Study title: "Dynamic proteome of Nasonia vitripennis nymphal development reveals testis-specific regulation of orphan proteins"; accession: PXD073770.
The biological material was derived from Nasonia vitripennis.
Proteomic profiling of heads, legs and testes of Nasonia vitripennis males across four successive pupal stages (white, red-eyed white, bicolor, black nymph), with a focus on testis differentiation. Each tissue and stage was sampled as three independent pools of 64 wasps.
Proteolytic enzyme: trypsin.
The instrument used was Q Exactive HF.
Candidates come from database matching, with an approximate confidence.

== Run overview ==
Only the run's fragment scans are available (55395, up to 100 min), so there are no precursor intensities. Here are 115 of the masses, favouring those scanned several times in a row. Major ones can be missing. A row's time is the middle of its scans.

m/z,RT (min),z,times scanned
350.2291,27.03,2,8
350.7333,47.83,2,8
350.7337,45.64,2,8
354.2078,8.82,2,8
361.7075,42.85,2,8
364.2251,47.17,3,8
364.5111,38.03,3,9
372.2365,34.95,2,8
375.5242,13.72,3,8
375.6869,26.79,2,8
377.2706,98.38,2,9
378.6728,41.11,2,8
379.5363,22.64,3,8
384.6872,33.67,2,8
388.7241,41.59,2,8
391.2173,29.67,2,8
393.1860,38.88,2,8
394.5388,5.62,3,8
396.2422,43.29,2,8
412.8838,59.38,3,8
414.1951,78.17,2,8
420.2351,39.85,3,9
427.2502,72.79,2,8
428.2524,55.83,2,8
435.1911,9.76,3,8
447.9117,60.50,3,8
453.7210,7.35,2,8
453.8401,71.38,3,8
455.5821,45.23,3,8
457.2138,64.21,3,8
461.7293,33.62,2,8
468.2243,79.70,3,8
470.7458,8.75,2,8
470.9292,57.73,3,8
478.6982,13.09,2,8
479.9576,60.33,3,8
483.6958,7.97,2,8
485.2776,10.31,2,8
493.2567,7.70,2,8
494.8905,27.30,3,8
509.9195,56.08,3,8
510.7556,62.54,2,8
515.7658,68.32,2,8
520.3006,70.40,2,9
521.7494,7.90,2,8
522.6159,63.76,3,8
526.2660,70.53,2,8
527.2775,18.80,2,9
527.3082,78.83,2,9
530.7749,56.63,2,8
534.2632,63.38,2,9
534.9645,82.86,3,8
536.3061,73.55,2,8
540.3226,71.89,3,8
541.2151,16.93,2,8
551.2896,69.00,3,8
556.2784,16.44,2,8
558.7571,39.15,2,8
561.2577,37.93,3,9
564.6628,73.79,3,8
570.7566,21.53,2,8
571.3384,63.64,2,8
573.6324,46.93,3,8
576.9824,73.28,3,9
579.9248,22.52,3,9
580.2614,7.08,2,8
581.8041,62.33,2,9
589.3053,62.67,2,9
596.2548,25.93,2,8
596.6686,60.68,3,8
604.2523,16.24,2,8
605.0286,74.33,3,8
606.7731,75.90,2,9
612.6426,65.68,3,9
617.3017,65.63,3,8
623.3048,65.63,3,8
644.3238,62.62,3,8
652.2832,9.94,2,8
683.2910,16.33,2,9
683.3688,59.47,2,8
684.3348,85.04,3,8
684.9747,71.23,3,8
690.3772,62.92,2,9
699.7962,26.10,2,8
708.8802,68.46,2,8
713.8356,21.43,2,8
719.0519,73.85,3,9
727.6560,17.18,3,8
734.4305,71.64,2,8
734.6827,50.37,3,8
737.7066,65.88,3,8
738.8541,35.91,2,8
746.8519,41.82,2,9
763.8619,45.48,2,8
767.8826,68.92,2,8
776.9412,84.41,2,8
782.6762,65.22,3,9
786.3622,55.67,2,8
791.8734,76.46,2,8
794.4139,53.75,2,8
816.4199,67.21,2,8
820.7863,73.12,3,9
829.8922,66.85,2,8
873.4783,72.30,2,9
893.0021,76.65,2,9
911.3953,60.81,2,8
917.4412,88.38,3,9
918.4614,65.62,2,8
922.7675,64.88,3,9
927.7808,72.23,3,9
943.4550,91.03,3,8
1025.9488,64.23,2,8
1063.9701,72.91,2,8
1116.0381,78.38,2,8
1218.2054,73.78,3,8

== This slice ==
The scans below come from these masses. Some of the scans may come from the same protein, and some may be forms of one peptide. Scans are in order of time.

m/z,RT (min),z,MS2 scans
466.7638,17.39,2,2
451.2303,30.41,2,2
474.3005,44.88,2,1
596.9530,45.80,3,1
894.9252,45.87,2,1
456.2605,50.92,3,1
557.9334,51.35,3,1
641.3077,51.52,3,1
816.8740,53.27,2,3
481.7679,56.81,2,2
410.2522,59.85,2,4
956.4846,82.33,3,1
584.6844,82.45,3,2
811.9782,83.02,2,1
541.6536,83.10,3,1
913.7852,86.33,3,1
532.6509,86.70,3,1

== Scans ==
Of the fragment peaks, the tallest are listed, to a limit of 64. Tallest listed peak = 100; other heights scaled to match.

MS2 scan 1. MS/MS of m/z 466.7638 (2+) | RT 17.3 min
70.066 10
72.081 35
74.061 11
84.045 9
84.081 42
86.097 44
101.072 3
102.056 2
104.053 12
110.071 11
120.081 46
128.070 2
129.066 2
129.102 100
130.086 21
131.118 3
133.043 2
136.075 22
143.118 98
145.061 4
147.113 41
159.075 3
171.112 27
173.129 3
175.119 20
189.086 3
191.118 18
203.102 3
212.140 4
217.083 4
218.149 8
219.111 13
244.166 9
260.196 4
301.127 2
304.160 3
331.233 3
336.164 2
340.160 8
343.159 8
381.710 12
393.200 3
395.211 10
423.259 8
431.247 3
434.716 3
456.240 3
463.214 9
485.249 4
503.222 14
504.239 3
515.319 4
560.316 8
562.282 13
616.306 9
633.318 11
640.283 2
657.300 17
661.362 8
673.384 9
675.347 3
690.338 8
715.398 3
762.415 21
ID: AVTTHYLK, 99%
Identified fragments: 129.102 y1-H2O, 143.118 a2, 86.097 Imm-L/I, 84.081 Imm-K-NH3, 147.113 y1, 72.081 Imm-V, 171.112 b2, 136.075 Imm-Y, 130.086 y1-NH3, 762.415 y6, 503.222 int. TTHY, 381.710 y6++, 74.061 Imm-T, 110.071 Imm-H, 244.166 a3, 340.160 int. TTH, 423.259 y3, 560.316 y4, 661.362 y5, 260.196 y2, 431.247 y7++, 203.102 int. TT, 301.127 int. HY

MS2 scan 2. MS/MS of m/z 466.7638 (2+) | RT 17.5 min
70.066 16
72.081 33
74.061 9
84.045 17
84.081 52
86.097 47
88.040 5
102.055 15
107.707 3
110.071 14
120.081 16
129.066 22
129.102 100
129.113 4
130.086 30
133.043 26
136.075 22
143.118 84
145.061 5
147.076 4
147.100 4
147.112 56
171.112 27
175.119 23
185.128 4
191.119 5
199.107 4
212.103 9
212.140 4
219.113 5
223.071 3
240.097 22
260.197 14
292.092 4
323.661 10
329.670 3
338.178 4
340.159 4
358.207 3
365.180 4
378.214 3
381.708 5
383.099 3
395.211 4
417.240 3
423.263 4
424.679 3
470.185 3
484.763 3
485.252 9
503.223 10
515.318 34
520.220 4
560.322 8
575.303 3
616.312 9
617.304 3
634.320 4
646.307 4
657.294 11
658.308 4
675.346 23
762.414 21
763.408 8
Same precursor as scan 1 and at about the same time. The peaks in common include that scan's b2, y1, y2, y3, y4, y6 and y6++.
ID: AVTTHYLK, 99%
Identified fragments: 129.102 y1-H2O, 143.118 a2, 147.112 y1, 84.081 Imm-K-NH3, 86.097 Imm-L/I, 72.081 Imm-V, 130.086 y1-NH3, 171.112 b2, 136.075 Imm-Y, 762.414 y6, 110.071 Imm-H, 260.197 y2, 503.223 int. TTHY, 74.061 Imm-T, 560.322 y4, 381.708 y6++, 340.159 int. TTH, 423.263 y3

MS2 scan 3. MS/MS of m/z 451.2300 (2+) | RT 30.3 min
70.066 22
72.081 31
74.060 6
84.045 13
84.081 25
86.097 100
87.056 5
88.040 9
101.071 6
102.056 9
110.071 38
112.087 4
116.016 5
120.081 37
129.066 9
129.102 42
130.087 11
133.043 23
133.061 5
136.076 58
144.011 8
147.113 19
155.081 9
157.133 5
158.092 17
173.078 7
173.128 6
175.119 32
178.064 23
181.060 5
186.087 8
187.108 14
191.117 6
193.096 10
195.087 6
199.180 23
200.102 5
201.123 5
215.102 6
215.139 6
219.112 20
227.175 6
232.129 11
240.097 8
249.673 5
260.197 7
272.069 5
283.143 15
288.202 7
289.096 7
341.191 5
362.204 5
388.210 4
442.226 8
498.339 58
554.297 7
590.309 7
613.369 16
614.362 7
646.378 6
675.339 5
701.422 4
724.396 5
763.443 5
ID: C(+57.02)QDPLIR, 98%
Identified fragments: 86.097 Imm-L/I, 498.339 y4, 175.119 y1, 133.043 a1, 70.066 Imm-P, 158.092 y1-NH3, 613.369 y5, 84.045 Imm-Q-NH3, 88.040 Imm-D, 442.226 prec-H2O++, 289.096 b2, 288.202 y2, 101.071 Imm-Q, 724.396 y6-NH3, 249.673 y4++, 272.069 b2-NH3, 112.087 Imm-R-NH3

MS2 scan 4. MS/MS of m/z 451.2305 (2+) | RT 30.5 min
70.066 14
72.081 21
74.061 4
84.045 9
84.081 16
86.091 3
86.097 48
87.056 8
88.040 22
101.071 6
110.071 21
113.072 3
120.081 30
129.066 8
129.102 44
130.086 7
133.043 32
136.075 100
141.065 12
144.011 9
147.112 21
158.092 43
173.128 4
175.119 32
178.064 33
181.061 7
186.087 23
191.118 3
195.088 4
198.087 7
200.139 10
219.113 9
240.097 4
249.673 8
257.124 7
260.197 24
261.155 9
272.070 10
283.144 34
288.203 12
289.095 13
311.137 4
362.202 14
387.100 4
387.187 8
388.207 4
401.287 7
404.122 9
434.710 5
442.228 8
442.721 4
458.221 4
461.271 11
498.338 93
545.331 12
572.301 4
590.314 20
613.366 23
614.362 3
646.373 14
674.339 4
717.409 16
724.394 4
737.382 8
Same precursor as scan 3 and at about the same time. Recurring here: that scan's b2, y1, y2, y4, y4++ and y5.
ID: C(+57.02)QDPLIR, 99%
Identified fragments: 498.338 y4, 86.097 Imm-L/I, 158.092 y1-NH3, 133.043 a1, 175.119 y1, 613.366 y5, 88.040 Imm-D, 70.066 Imm-P, 289.095 b2, 288.203 y2, 272.070 b2-NH3, 84.045 Imm-Q-NH3, 404.122 b3, 249.673 y4++, 442.228 prec-H2O++, 401.287 y3, 101.071 Imm-Q, 724.394 y6-NH3, 387.100 b3-NH3, 442.721 prec-NH3++
Apparently also in the isolation window: NAATGLDIK (2+), giving 147.112 y1, 186.087 b2, 257.124 b3, 260.197 y2, 545.331 y5, 646.373 y6, 717.409 y7

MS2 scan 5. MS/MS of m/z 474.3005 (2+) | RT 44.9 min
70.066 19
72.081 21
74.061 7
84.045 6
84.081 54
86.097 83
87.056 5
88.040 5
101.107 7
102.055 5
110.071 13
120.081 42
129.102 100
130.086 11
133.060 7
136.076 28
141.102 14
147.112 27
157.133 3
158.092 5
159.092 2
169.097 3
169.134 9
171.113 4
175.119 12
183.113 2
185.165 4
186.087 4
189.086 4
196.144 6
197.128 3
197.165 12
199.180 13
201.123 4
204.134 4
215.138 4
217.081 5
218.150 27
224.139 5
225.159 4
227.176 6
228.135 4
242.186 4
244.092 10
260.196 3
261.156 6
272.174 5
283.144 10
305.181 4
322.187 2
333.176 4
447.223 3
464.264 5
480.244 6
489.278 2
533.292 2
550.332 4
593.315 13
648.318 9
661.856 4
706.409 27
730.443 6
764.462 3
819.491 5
ID: KILIFDAK, 99%
Identified fragments: 129.102 y1-H2O, 86.097 Imm-L/I, 84.081 Imm-K-NH3, 120.081 Imm-F, 706.409 y6, 218.150 y2, 147.112 y1, 130.086 y1-NH3, 101.107 a1, 480.244 y4, 730.443 b6, 819.491 y7, 88.040 Imm-D, 242.186 b2, 333.176 y3, 201.123 y2-NH3, 225.159 b2-NH3, 447.223 int. IFDA

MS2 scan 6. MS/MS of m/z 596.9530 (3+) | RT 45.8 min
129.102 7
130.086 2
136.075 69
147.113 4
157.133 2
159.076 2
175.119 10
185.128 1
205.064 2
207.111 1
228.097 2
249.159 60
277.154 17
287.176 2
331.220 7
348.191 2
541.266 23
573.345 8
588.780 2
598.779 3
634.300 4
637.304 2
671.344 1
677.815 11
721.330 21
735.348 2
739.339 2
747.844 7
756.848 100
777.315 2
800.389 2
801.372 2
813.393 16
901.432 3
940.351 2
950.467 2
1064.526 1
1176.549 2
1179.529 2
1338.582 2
ID: YLASSADYTEDLERR, 99%
Identified fragments: 756.848 y13++, 136.075 Imm-Y, 249.159 a2, 541.266 y8++, 721.330 y12++, 277.154 b2, 813.393 y14++, 677.815 y11++, 175.119 y1, 573.345 y4, 747.844 y13-H2O++, 331.220 y2, 634.300 y10++, 901.432 y7-NH3, 598.779 y9++, 348.191 b3, 159.076 int. AS, 157.133 int. LA-CO, 287.176 y4++, 800.389 y6-NH3, 1179.529 y9-NH3, 185.128 int. LA, 671.344 y5-NH3

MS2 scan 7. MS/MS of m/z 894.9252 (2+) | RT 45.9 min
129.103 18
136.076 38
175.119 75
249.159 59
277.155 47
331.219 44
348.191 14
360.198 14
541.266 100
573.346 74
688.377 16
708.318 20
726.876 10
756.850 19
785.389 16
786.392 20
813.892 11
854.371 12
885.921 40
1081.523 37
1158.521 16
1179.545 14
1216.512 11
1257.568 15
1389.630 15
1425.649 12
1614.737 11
Same neutral mass as scan 6, in a different charge state and at about the same time. The peaks in common include scan 6's b2, b3, y1, y2, y4, y8++ and y13++.
ID: YLASSADYTEDLERR, 99%
Identified fragments: 541.266 y8++, 175.119 y1, 573.346 y4, 249.159 a2, 277.155 b2, 331.219 y2, 885.921 prec-H2O++, 136.076 Imm-Y, 1081.523 y8, 708.318 b7, 756.850 y13++, 688.377 y5, 348.191 b3, 1216.512 b11, 1614.737 b14

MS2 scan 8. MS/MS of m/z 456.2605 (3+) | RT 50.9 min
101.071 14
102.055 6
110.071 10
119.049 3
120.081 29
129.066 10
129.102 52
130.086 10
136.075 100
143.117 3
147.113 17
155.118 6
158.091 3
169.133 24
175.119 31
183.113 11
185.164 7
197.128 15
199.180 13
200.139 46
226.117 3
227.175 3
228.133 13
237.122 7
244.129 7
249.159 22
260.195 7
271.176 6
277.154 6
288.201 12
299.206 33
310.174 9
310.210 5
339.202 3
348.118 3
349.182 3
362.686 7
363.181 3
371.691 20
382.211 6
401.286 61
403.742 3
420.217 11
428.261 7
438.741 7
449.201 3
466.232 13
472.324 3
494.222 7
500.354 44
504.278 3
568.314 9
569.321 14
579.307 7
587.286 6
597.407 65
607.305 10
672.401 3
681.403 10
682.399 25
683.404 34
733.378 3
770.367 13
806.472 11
ID: YLKDSYPVLIR, 99%
Identified fragments: 136.075 Imm-Y, 597.407 y5, 401.286 y3, 500.354 y4, 299.206 y5++, 175.119 y1, 169.133 int. PV-CO, 249.159 a2, 197.128 int. PV, 199.180 int. LI-CO, 770.367 b6, 288.201 y2, 607.305 b5, 494.222 int. KDSY, 244.129 int. KD, 271.176 y2-NH3, 277.154 b2, 310.210 int. PVL, 158.091 y1-NH3, 227.175 int. LI

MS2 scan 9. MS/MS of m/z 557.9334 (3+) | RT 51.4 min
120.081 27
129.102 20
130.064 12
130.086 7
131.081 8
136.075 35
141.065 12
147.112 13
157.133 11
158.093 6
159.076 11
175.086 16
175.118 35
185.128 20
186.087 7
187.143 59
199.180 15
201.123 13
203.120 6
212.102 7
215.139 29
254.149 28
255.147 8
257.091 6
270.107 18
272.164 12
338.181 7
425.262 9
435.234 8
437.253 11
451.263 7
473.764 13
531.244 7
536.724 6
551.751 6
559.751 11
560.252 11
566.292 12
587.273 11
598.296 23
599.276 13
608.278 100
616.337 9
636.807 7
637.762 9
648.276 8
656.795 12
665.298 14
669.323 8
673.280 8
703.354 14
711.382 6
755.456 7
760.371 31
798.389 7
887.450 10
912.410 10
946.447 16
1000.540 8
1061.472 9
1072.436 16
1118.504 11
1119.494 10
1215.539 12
ID: GTLANPGDWGHEYVR, 99%
Identified fragments: 608.278 y10++, 187.143 int. TL-CO, 175.118 y1, 136.075 Imm-Y, 760.371 y6, 215.139 int. TL, 254.149 b3-H2O, 185.128 int. LA, 270.107 int. PGD, 946.447 y7, 665.298 y11++, 703.354 y5, 599.276 y10-H2O++, 566.292 y4, 141.065 b2-H2O, 272.164 b3, 1215.539 y10, 656.795 y11-NH3++, 437.253 y3, 1118.504 y9, 157.133 int. LA-CO, 560.252 y9++ M+1, 559.751 y9++, 159.076 b2, 912.410 b9, 1061.472 y8, 131.081 a2, 531.244 y8++, 186.087 int. AN, 212.102 int. NP, 158.093 y1-NH3

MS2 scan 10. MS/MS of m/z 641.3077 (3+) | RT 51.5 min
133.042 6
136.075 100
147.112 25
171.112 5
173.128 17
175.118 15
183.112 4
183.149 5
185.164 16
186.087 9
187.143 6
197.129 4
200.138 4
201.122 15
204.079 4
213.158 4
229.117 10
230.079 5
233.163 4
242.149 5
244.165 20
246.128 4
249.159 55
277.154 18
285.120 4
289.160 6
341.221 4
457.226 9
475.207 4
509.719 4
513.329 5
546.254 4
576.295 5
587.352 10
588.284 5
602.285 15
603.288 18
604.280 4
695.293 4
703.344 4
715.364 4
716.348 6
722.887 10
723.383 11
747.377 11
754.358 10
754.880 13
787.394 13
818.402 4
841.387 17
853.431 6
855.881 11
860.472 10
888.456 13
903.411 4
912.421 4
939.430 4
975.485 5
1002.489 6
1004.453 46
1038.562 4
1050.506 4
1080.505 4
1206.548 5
ID: HHAEIQAC(+57.02)DLC(+57.02)LEIGR, 90%
Identified fragments: 175.118 y1, 787.394 b7, 747.377 y6, 860.472 y7, 587.352 y5, 133.042 Imm-C(cam), 716.348 b6, 1206.548 y10, 975.485 y8, 588.284 b5, 715.364 y12-H2O++, 475.207 b4

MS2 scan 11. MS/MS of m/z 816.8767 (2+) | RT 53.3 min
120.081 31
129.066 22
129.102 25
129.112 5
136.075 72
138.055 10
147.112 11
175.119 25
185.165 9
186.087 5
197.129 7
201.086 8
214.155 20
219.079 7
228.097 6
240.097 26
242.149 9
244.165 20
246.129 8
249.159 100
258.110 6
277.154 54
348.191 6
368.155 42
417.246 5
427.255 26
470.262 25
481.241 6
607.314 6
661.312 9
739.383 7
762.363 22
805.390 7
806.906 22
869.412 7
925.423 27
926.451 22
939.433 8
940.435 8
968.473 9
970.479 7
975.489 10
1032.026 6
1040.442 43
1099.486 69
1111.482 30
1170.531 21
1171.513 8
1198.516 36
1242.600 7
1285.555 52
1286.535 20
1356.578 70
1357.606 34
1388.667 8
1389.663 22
Relative to scan 7, this peptide measures about 156.10 Da lighter. Recurring here: that scan's b2, b3 and y1. Shifted by that mass: that scan's y4 to 417.246 (y3 here), y8 to 925.423 (y7 here).
ID: YLASSADYTEDLER, 99%
Identified fragments: 249.159 a2, 136.075 Imm-Y, 1356.578 y12, 277.154 b2, 1285.555 y11, 1040.442 y8, 1198.516 y10, 1111.482 y9, 925.423 y7, 175.119 y1, 762.363 y6, 661.312 y5, 348.191 b3, 417.246 y3, 129.112 Imm-R

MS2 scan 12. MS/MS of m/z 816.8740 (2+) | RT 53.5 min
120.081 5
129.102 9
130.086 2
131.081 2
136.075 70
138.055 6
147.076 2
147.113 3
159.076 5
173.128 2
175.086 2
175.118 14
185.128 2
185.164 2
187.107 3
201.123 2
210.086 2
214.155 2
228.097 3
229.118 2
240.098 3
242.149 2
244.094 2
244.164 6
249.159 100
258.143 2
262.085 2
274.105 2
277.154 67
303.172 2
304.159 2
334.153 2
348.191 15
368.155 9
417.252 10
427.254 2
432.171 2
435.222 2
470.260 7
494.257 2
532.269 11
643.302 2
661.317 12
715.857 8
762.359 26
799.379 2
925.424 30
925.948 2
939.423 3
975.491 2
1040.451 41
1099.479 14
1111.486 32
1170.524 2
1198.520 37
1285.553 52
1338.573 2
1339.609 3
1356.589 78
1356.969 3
Same precursor as scan 11 and at about the same time. Recurring here: that scan's y5, y6, y7, y8, y9, y10, y11 and y12.
ID: YLASSADYTEDLER, 99%
Identified fragments: 249.159 a2, 1356.589 y12, 136.075 Imm-Y, 277.154 b2, 1285.553 y11, 1040.451 y8, 1198.520 y10, 1111.486 y9, 925.424 y7, 762.359 y6, 348.191 b3, 175.118 y1, 661.317 y5, 532.269 y4, 159.076 int. AS, 435.222 b4, 185.128 int. LA, 1338.573 y12-H2O, 201.123 int. DL-CO, 304.159 y2, 229.118 int. DL, 131.081 int. AS-CO, 643.302 y5-H2O, 274.105 int. SAD

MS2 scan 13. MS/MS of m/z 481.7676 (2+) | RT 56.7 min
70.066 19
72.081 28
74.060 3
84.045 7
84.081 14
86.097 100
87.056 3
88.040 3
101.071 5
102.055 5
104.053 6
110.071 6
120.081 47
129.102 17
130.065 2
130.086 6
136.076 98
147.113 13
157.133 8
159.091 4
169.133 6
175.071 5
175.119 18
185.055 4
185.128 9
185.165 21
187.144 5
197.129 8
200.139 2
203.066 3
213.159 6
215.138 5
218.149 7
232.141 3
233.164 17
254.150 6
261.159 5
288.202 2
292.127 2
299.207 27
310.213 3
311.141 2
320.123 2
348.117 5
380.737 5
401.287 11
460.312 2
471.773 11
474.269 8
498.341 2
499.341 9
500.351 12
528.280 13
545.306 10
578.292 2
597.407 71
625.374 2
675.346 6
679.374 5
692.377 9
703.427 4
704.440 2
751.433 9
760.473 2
Against scan 8, this peptide measures about 404.24 Da lighter. The peaks in common include that scan's y1, y2, y3, y4, y5 and y5++. Moved by the same mass: that scan's b5 to 203.066 (b2 here).
ID: DSYPVLIR, 99%
Identified fragments: 86.097 Imm-L/I, 136.076 Imm-Y, 597.407 y5, 72.081 Imm-V, 299.207 y5++, 185.165 int. VL-CO, 70.066 Imm-P, 175.119 y1, 500.351 y4, 401.287 y3, 197.129 int. PV, 213.159 int. VL, 169.133 int. PV-CO, 175.071 a2, 380.737 y6++, 348.117 b3-H2O, 185.055 b2-H2O, 310.213 int. PVL, 88.040 a1, 203.066 b2, 288.202 y2, 760.473 y6

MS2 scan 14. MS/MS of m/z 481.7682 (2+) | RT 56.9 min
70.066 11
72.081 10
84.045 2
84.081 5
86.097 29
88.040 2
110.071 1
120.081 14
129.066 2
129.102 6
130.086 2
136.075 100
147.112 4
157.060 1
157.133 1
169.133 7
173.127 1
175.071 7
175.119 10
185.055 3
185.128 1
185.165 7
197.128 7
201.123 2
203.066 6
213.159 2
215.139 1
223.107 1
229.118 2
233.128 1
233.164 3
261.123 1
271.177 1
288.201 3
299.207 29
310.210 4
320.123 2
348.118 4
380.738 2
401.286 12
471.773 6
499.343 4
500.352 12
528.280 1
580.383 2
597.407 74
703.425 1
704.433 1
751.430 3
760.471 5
Same precursor as scan 13 and at about the same time. Shared peaks include scan 13's y1, y2, y3, y4, y5, y5++, y6 and y6++.
ID: DSYPVLIR, 99%
Identified fragments: 136.075 Imm-Y, 597.407 y5, 86.097 Imm-L/I, 299.207 y5++, 500.352 y4, 401.286 y3, 70.066 Imm-P, 175.119 y1, 72.081 Imm-V, 169.133 int. PV-CO, 175.071 a2, 185.165 int. VL-CO, 197.128 int. PV, 203.066 b2, 760.471 y6, 348.118 b3-H2O, 310.210 int. PVL, 288.201 y2, 185.055 b2-H2O, 213.159 int. VL, 580.383 y5-NH3, 380.738 y6++, 88.040 a1, 261.123 int. YP, 271.177 y2-NH3, 233.128 int. YP-CO

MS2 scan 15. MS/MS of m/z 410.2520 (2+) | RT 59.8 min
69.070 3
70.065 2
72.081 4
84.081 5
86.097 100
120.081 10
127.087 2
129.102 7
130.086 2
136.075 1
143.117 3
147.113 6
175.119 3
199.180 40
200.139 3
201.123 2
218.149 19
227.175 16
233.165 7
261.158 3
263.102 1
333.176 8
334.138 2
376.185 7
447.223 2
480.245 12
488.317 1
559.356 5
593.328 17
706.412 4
Against scan 5, this peptide measures about 128.10 Da lighter. The peaks in common include scan 5's y1, y2, y3, y4 and y6.
ID: ILIFDAK, 99%
Identified fragments: 86.097 Imm-L/I, 199.180 a2, 218.149 y2, 593.328 y5, 227.175 b2, 480.245 y4, 120.081 Imm-F, 333.176 y3, 129.102 y1-H2O, 376.185 int. IFD, 233.165 int. IF-CO, 147.113 y1, 84.081 Imm-K-NH3, 706.412 y6, 261.158 int. IF, 200.139 y2-H2O, 447.223 int. IFDA, 130.086 y1-NH3, 201.123 y2-NH3, 334.138 int. FDA, 263.102 int. FD

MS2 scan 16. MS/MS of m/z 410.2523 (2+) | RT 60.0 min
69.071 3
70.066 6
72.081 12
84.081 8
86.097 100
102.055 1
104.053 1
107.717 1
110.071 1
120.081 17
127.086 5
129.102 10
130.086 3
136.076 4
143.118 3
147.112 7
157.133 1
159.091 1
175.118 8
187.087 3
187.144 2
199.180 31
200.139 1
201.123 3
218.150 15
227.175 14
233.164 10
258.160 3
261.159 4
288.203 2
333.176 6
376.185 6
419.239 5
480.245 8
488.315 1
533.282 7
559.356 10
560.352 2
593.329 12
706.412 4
Same precursor as scan 15 and at about the same time. Recurring here: scan 15's b2, y1, y2, y3, y4, y5 and y6.
ID: ILIFDAK, 99%
Identified fragments: 86.097 Imm-L/I, 199.180 a2, 120.081 Imm-F, 218.150 y2, 227.175 b2, 593.329 y5, 233.164 int. IF-CO, 129.102 y1-H2O, 480.245 y4, 84.081 Imm-K-NH3, 147.112 y1, 333.176 y3, 376.185 int. IFD, 706.412 y6, 261.159 int. IF, 201.123 y2-NH3, 130.086 y1-NH3, 200.139 y2-H2O

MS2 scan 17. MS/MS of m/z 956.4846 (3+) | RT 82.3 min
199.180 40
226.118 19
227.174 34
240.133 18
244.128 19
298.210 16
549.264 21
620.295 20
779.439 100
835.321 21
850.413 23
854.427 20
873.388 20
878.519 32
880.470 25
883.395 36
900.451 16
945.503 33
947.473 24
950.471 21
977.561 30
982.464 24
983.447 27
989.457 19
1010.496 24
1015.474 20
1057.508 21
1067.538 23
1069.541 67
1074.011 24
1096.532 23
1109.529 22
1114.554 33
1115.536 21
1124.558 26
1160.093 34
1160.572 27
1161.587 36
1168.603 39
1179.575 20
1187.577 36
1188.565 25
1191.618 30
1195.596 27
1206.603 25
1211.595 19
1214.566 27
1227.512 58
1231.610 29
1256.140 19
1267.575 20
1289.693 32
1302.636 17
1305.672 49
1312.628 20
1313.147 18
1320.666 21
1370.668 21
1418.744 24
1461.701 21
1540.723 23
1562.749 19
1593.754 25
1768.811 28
ID: KDYAAADLEAILSNSHVNGYFQTLAR, 90%
Identified fragments: 1069.541 y9, 1305.672 y11, 1168.603 y10, 1161.587 b11, 1160.093 y21++, 1195.596 y22++, 1124.558 y20++, 880.470 y7-H2O, 1593.754 y14, 1010.496 y18++, 850.413 b16++, 950.471 prec-H2O+++, 549.264 b5, 1312.628 y24++, 620.295 b6, 1562.749 b15, 244.128 b2, 226.118 b2-H2O, 1302.636 b24-H2O++, 298.210 int. AIL

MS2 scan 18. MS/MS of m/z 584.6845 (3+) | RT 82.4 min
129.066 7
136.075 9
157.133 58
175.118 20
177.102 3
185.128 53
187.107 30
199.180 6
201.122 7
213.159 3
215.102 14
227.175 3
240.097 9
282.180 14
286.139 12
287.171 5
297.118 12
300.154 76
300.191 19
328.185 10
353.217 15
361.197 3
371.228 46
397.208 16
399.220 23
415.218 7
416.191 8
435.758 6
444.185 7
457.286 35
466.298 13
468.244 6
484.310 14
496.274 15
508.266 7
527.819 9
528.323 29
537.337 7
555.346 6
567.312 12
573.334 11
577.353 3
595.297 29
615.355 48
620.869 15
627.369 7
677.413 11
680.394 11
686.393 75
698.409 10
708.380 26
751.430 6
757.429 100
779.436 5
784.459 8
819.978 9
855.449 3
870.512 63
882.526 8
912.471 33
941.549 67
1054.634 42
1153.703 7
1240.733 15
ID: LADVISVLALAASAPGKR, 99%
Identified fragments: 757.429 y8, 300.154 b3, 686.393 y7, 941.549 y10, 870.512 y9, 157.133 a2, 185.128 b2, 615.355 y6, 371.228 a4, 1054.634 y11, 457.286 y4, 187.107 int. SV, 528.323 y5, 399.220 b4, 175.118 y1, 300.191 int. VIS, 620.869 y13++, 1240.733 y13, 282.180 int. VIS-H2O, 215.102 int. DV, 286.139 int. ADV, 677.413 y14++, 680.394 b7-H2O, 328.185 int. DVI, 698.409 b7, 527.819 y11++, 819.978 y17++, 784.459 y16++, 882.526 b9, 1153.703 y12, 415.218 int. DVIS, 201.122 int. IS, 435.758 y9++, 577.353 y12++, 213.159 int. VI
Apparently also in the isolation window: EQGFLSFWR (2+), giving 361.197 y2, 508.266 y3, 595.297 y4, 708.380 y5, 855.449 y6, 912.471 y7

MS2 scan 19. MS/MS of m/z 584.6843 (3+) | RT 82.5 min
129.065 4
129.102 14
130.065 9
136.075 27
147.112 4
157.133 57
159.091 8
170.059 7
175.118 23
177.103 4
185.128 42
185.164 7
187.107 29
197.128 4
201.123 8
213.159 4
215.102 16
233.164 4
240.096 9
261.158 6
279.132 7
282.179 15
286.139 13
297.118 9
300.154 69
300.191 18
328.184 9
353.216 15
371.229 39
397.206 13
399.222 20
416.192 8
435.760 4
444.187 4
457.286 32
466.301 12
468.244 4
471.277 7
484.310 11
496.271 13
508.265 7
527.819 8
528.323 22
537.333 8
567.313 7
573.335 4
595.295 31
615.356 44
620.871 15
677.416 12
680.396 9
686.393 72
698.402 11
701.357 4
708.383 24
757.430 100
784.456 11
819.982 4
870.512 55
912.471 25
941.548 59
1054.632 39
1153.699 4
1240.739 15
Same precursor as scan 18 and at about the same time. The peaks in common include scan 18's y11, y11++, y12, y13, y13++, y14++, y16++ and y17++.
ID: LADVISVLALAASAPGKR, 99%
Identified fragments: 757.430 y8, 686.393 y7, 300.154 b3, 941.548 y10, 157.133 a2, 870.512 y9, 615.356 y6, 185.128 b2, 371.229 a4, 1054.632 y11, 457.286 y4, 187.107 int. SV, 175.118 y1, 528.323 y5, 399.222 b4, 300.191 int. VIS, 215.102 int. DV, 1240.739 y13, 620.871 y13++, 282.179 int. VIS-H2O, 286.139 int. ADV, 677.416 y14++, 784.456 y16++, 698.402 b7, 680.396 b7-H2O, 328.184 int. DVI, 201.123 int. IS, 527.819 y11++, 471.277 y10++, 185.164 int. VI-CO, 1153.699 y12, 213.159 int. VI, 819.982 y17++, 435.760 y9++
Apparently also in the isolation window: EQGFLSFWR (2+), giving 508.265 y3, 595.295 y4, 708.383 y5, 912.471 y7

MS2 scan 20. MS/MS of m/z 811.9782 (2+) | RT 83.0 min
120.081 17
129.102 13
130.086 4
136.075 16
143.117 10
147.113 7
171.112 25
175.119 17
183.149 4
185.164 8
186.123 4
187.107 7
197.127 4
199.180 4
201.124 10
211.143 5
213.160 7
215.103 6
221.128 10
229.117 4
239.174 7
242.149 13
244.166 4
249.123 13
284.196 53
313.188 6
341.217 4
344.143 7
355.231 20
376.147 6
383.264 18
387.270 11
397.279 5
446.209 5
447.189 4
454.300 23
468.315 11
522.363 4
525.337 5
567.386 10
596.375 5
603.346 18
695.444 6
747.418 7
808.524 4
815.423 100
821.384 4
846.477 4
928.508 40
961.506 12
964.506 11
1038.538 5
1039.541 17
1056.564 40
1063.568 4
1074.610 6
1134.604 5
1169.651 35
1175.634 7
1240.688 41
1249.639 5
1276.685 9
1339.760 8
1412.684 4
ID: AVLVALQLPDTDLVR, 99%
Identified fragments: 815.423 y7, 284.196 b3, 1240.688 y11, 1056.564 y9, 928.508 y8, 1169.651 y10, 171.112 b2, 454.300 b5, 355.231 int. LQL, 383.264 b4, 603.346 y5, 1039.541 y9-NH3, 175.119 y1, 242.149 int. LQ, 387.270 y3, 567.386 b6, 143.117 a2, 201.124 int. DL-CO, 1339.760 y12, 185.164 int. VL-CO, 213.160 int. VL, 695.444 b7, 313.188 int. ALQ, 211.143 int. LP, 397.279 int. LVAL, 229.117 int. DL, 808.524 b8, 183.149 int. LP-CO

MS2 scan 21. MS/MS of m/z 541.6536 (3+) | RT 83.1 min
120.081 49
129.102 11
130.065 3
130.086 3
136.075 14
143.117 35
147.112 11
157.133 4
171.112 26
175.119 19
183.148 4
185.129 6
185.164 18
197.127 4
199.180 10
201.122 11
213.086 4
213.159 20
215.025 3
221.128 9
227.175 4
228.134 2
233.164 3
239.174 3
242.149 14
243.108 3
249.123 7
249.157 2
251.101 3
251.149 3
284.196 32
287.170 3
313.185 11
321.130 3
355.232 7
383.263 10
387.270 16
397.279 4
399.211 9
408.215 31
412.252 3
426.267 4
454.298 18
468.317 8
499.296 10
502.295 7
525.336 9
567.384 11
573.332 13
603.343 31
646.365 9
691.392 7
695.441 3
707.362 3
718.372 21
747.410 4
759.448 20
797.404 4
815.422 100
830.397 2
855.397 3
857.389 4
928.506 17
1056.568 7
Same neutral mass as scan 20, in a different charge state and at about the same time. The peaks in common include scan 20's b6, b7, y1, y3, y5, y7, y8 and y9.
ID: AVLVALQLPDTDLVR, 99%
Identified fragments: 815.422 y7, 143.117 a2, 284.196 b3, 408.215 y7++, 603.343 y5, 171.112 b2, 718.372 y6, 213.159 int. VL, 175.119 y1, 185.164 int. VL-CO, 454.298 b5, 928.506 y8, 387.270 y3, 242.149 int. LQ, 313.185 int. ALQ, 567.384 b6, 383.263 b4, 399.211 y7-H2O++, 355.232 int. LQL, 1056.568 y9, 502.295 y4, 185.129 int. AL, 213.086 int. PD, 397.279 int. LVAL, 426.267 int. ALQL, 157.133 int. AL-CO, 412.252 int. VALQ, 695.441 b7

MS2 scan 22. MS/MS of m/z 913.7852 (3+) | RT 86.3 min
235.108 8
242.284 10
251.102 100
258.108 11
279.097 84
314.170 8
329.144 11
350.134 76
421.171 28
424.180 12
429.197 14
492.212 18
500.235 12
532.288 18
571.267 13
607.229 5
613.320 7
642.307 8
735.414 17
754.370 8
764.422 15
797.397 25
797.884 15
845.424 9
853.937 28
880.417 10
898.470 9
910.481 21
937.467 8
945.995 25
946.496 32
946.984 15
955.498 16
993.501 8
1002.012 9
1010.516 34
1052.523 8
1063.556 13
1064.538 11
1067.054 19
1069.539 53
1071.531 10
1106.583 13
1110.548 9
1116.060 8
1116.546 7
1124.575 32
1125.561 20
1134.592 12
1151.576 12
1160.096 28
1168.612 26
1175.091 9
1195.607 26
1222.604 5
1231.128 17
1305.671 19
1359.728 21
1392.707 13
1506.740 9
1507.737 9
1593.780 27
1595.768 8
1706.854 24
Compared with scan 17, the neutral mass is about 128.10 Da lighter. The peaks in common include scan 17's y9, y10, y11, y14, y18++, y20++, y21++ and y22++. Shifted by that mass: scan 17's b5 to 421.171 (b4 here).
ID: DYAAADLEAILSNSHVNGYFQTLAR, 99%
Identified fragments: 251.102 a2, 279.097 b2, 350.134 b3, 1069.539 y9, 1010.516 y18++, 946.496 y17++ M+1, 1124.575 y20++, 421.171 b4, 1160.096 y21++, 853.937 y15++, 1593.780 y14, 1168.612 y10, 1195.607 y22++, 797.397 y14++, 945.995 y17++, 1706.854 y15, 910.481 y16++, 1067.054 y19++, 1305.671 y11, 492.212 b5, 1231.128 y23++, 735.414 y6, 955.498 y8, 429.197 int. ADLE, 1392.707 y12, 1151.576 y10-NH3, 258.108 int. AAD, 329.144 int. AAAD, 1002.012 y18-NH3++, 845.424 y15-NH3++, 1507.737 y13 M+1, 1506.740 y13, 898.470 y7, 1116.060 y20-NH3++, 235.108 int. YA, 937.467 y17-NH3++, 314.170 int. LEA, 1052.523 y9-NH3, 1222.604 y23-NH3++, 607.229 b6

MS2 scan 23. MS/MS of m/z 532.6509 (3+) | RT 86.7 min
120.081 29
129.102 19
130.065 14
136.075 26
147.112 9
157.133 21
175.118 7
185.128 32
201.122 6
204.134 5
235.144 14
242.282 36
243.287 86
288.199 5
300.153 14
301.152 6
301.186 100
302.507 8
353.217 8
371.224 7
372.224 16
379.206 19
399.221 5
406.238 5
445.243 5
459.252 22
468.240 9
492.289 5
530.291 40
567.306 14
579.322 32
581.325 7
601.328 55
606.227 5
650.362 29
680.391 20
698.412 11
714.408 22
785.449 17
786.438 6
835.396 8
Compared with scan 19, the neutral mass is about 156.10 Da lighter. The peaks in common include scan 19's b2, b3, b4 and b7. Shifted by that mass: that scan's y4 to 301.186 (y3 here), y5 to 372.224 (y4 here), y6 to 459.252 (y5 here), y7 to 530.291 (y6 here), y8 to 601.328 (y7 here).
ID: LADVISVLALAASAPGK, 99%
Identified fragments: 301.186 y3, 601.328 y7, 530.291 y6, 185.128 b2, 714.408 y8, 459.252 y5, 157.133 a2, 680.391 b7-H2O, 129.102 y1-H2O, 785.449 y9, 372.224 y4, 300.153 b3, 698.412 b7, 147.112 y1, 581.325 b6-H2O, 301.152 int. AASA, 201.122 int. IS, 399.221 b4, 204.134 y2

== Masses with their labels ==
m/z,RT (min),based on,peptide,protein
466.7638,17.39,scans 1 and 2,AVTTHYLK,26S proteasome non-ATPase regulatory subunit 2 (A0A7M7G7S1)
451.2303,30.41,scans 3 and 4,C(+57.02)QDPLIR,26S proteasome non-ATPase regulatory subunit 2 (A0A7M7G7S1)
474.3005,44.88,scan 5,KILIFDAK,26S proteasome non-ATPase regulatory subunit 2 (A0A7M7G7S1)
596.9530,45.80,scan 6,YLASSADYTEDLERR,26S proteasome non-ATPase regulatory subunit 2 (A0A7M7G7S1)
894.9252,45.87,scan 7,YLASSADYTEDLERR,26S proteasome non-ATPase regulatory subunit 2 (A0A7M7G7S1)
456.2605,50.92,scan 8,YLKDSYPVLIR,26S proteasome non-ATPase regulatory subunit 2 (A0A7M7G7S1)
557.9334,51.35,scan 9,GTLANPGDWGHEYVR,26S proteasome non-ATPase regulatory subunit 2 (A0A7M7G7S1)
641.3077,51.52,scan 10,HHAEIQAC(+57.02)DLC(+57.02)LEIGR,26S proteasome non-ATPase regulatory subunit 2 (A0A7M7G7S1)
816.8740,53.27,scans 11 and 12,YLASSADYTEDLER,26S proteasome non-ATPase regulatory subunit 2 (A0A7M7G7S1)
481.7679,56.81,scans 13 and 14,DSYPVLIR,26S proteasome non-ATPase regulatory subunit 2 (A0A7M7G7S1)
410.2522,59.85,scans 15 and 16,ILIFDAK,26S proteasome non-ATPase regulatory subunit 2 (A0A7M7G7S1)
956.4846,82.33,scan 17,KDYAAADLEAILSNSHVNGYFQTLAR,26S proteasome non-ATPase regulatory subunit 2 (A0A7M7G7S1)
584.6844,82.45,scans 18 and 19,LADVISVLALAASAPGKR,26S proteasome non-ATPase regulatory subunit 2 (A0A7M7G7S1)
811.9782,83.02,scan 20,AVLVALQLPDTDLVR,26S proteasome non-ATPase regulatory subunit 2 (A0A7M7G7S1)
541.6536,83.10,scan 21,AVLVALQLPDTDLVR,26S proteasome non-ATPase regulatory subunit 2 (A0A7M7G7S1)
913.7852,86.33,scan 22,DYAAADLEAILSNSHVNGYFQTLAR,26S proteasome non-ATPase regulatory subunit 2 (A0A7M7G7S1)
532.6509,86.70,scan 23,LADVISVLALAASAPGK,26S proteasome non-ATPase regulatory subunit 2 (A0A7M7G7S1)

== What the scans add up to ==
- Scans 1, 2, 3, 4, 5, 6, 7, 8, 9, 10, 11, 12, 13, 14, 15, 16, 17, 18, 19, 20, 21, 22 and 23: 15 peptides of 26S proteasome non-ATPase regulatory subunit 2 (A0A7M7G7S1). These scans cover residues 69-79, 93-110, 119-133, 164-187, 206-220, 225-232, 239-253, 259-265 and 282-307 of its 896 residues.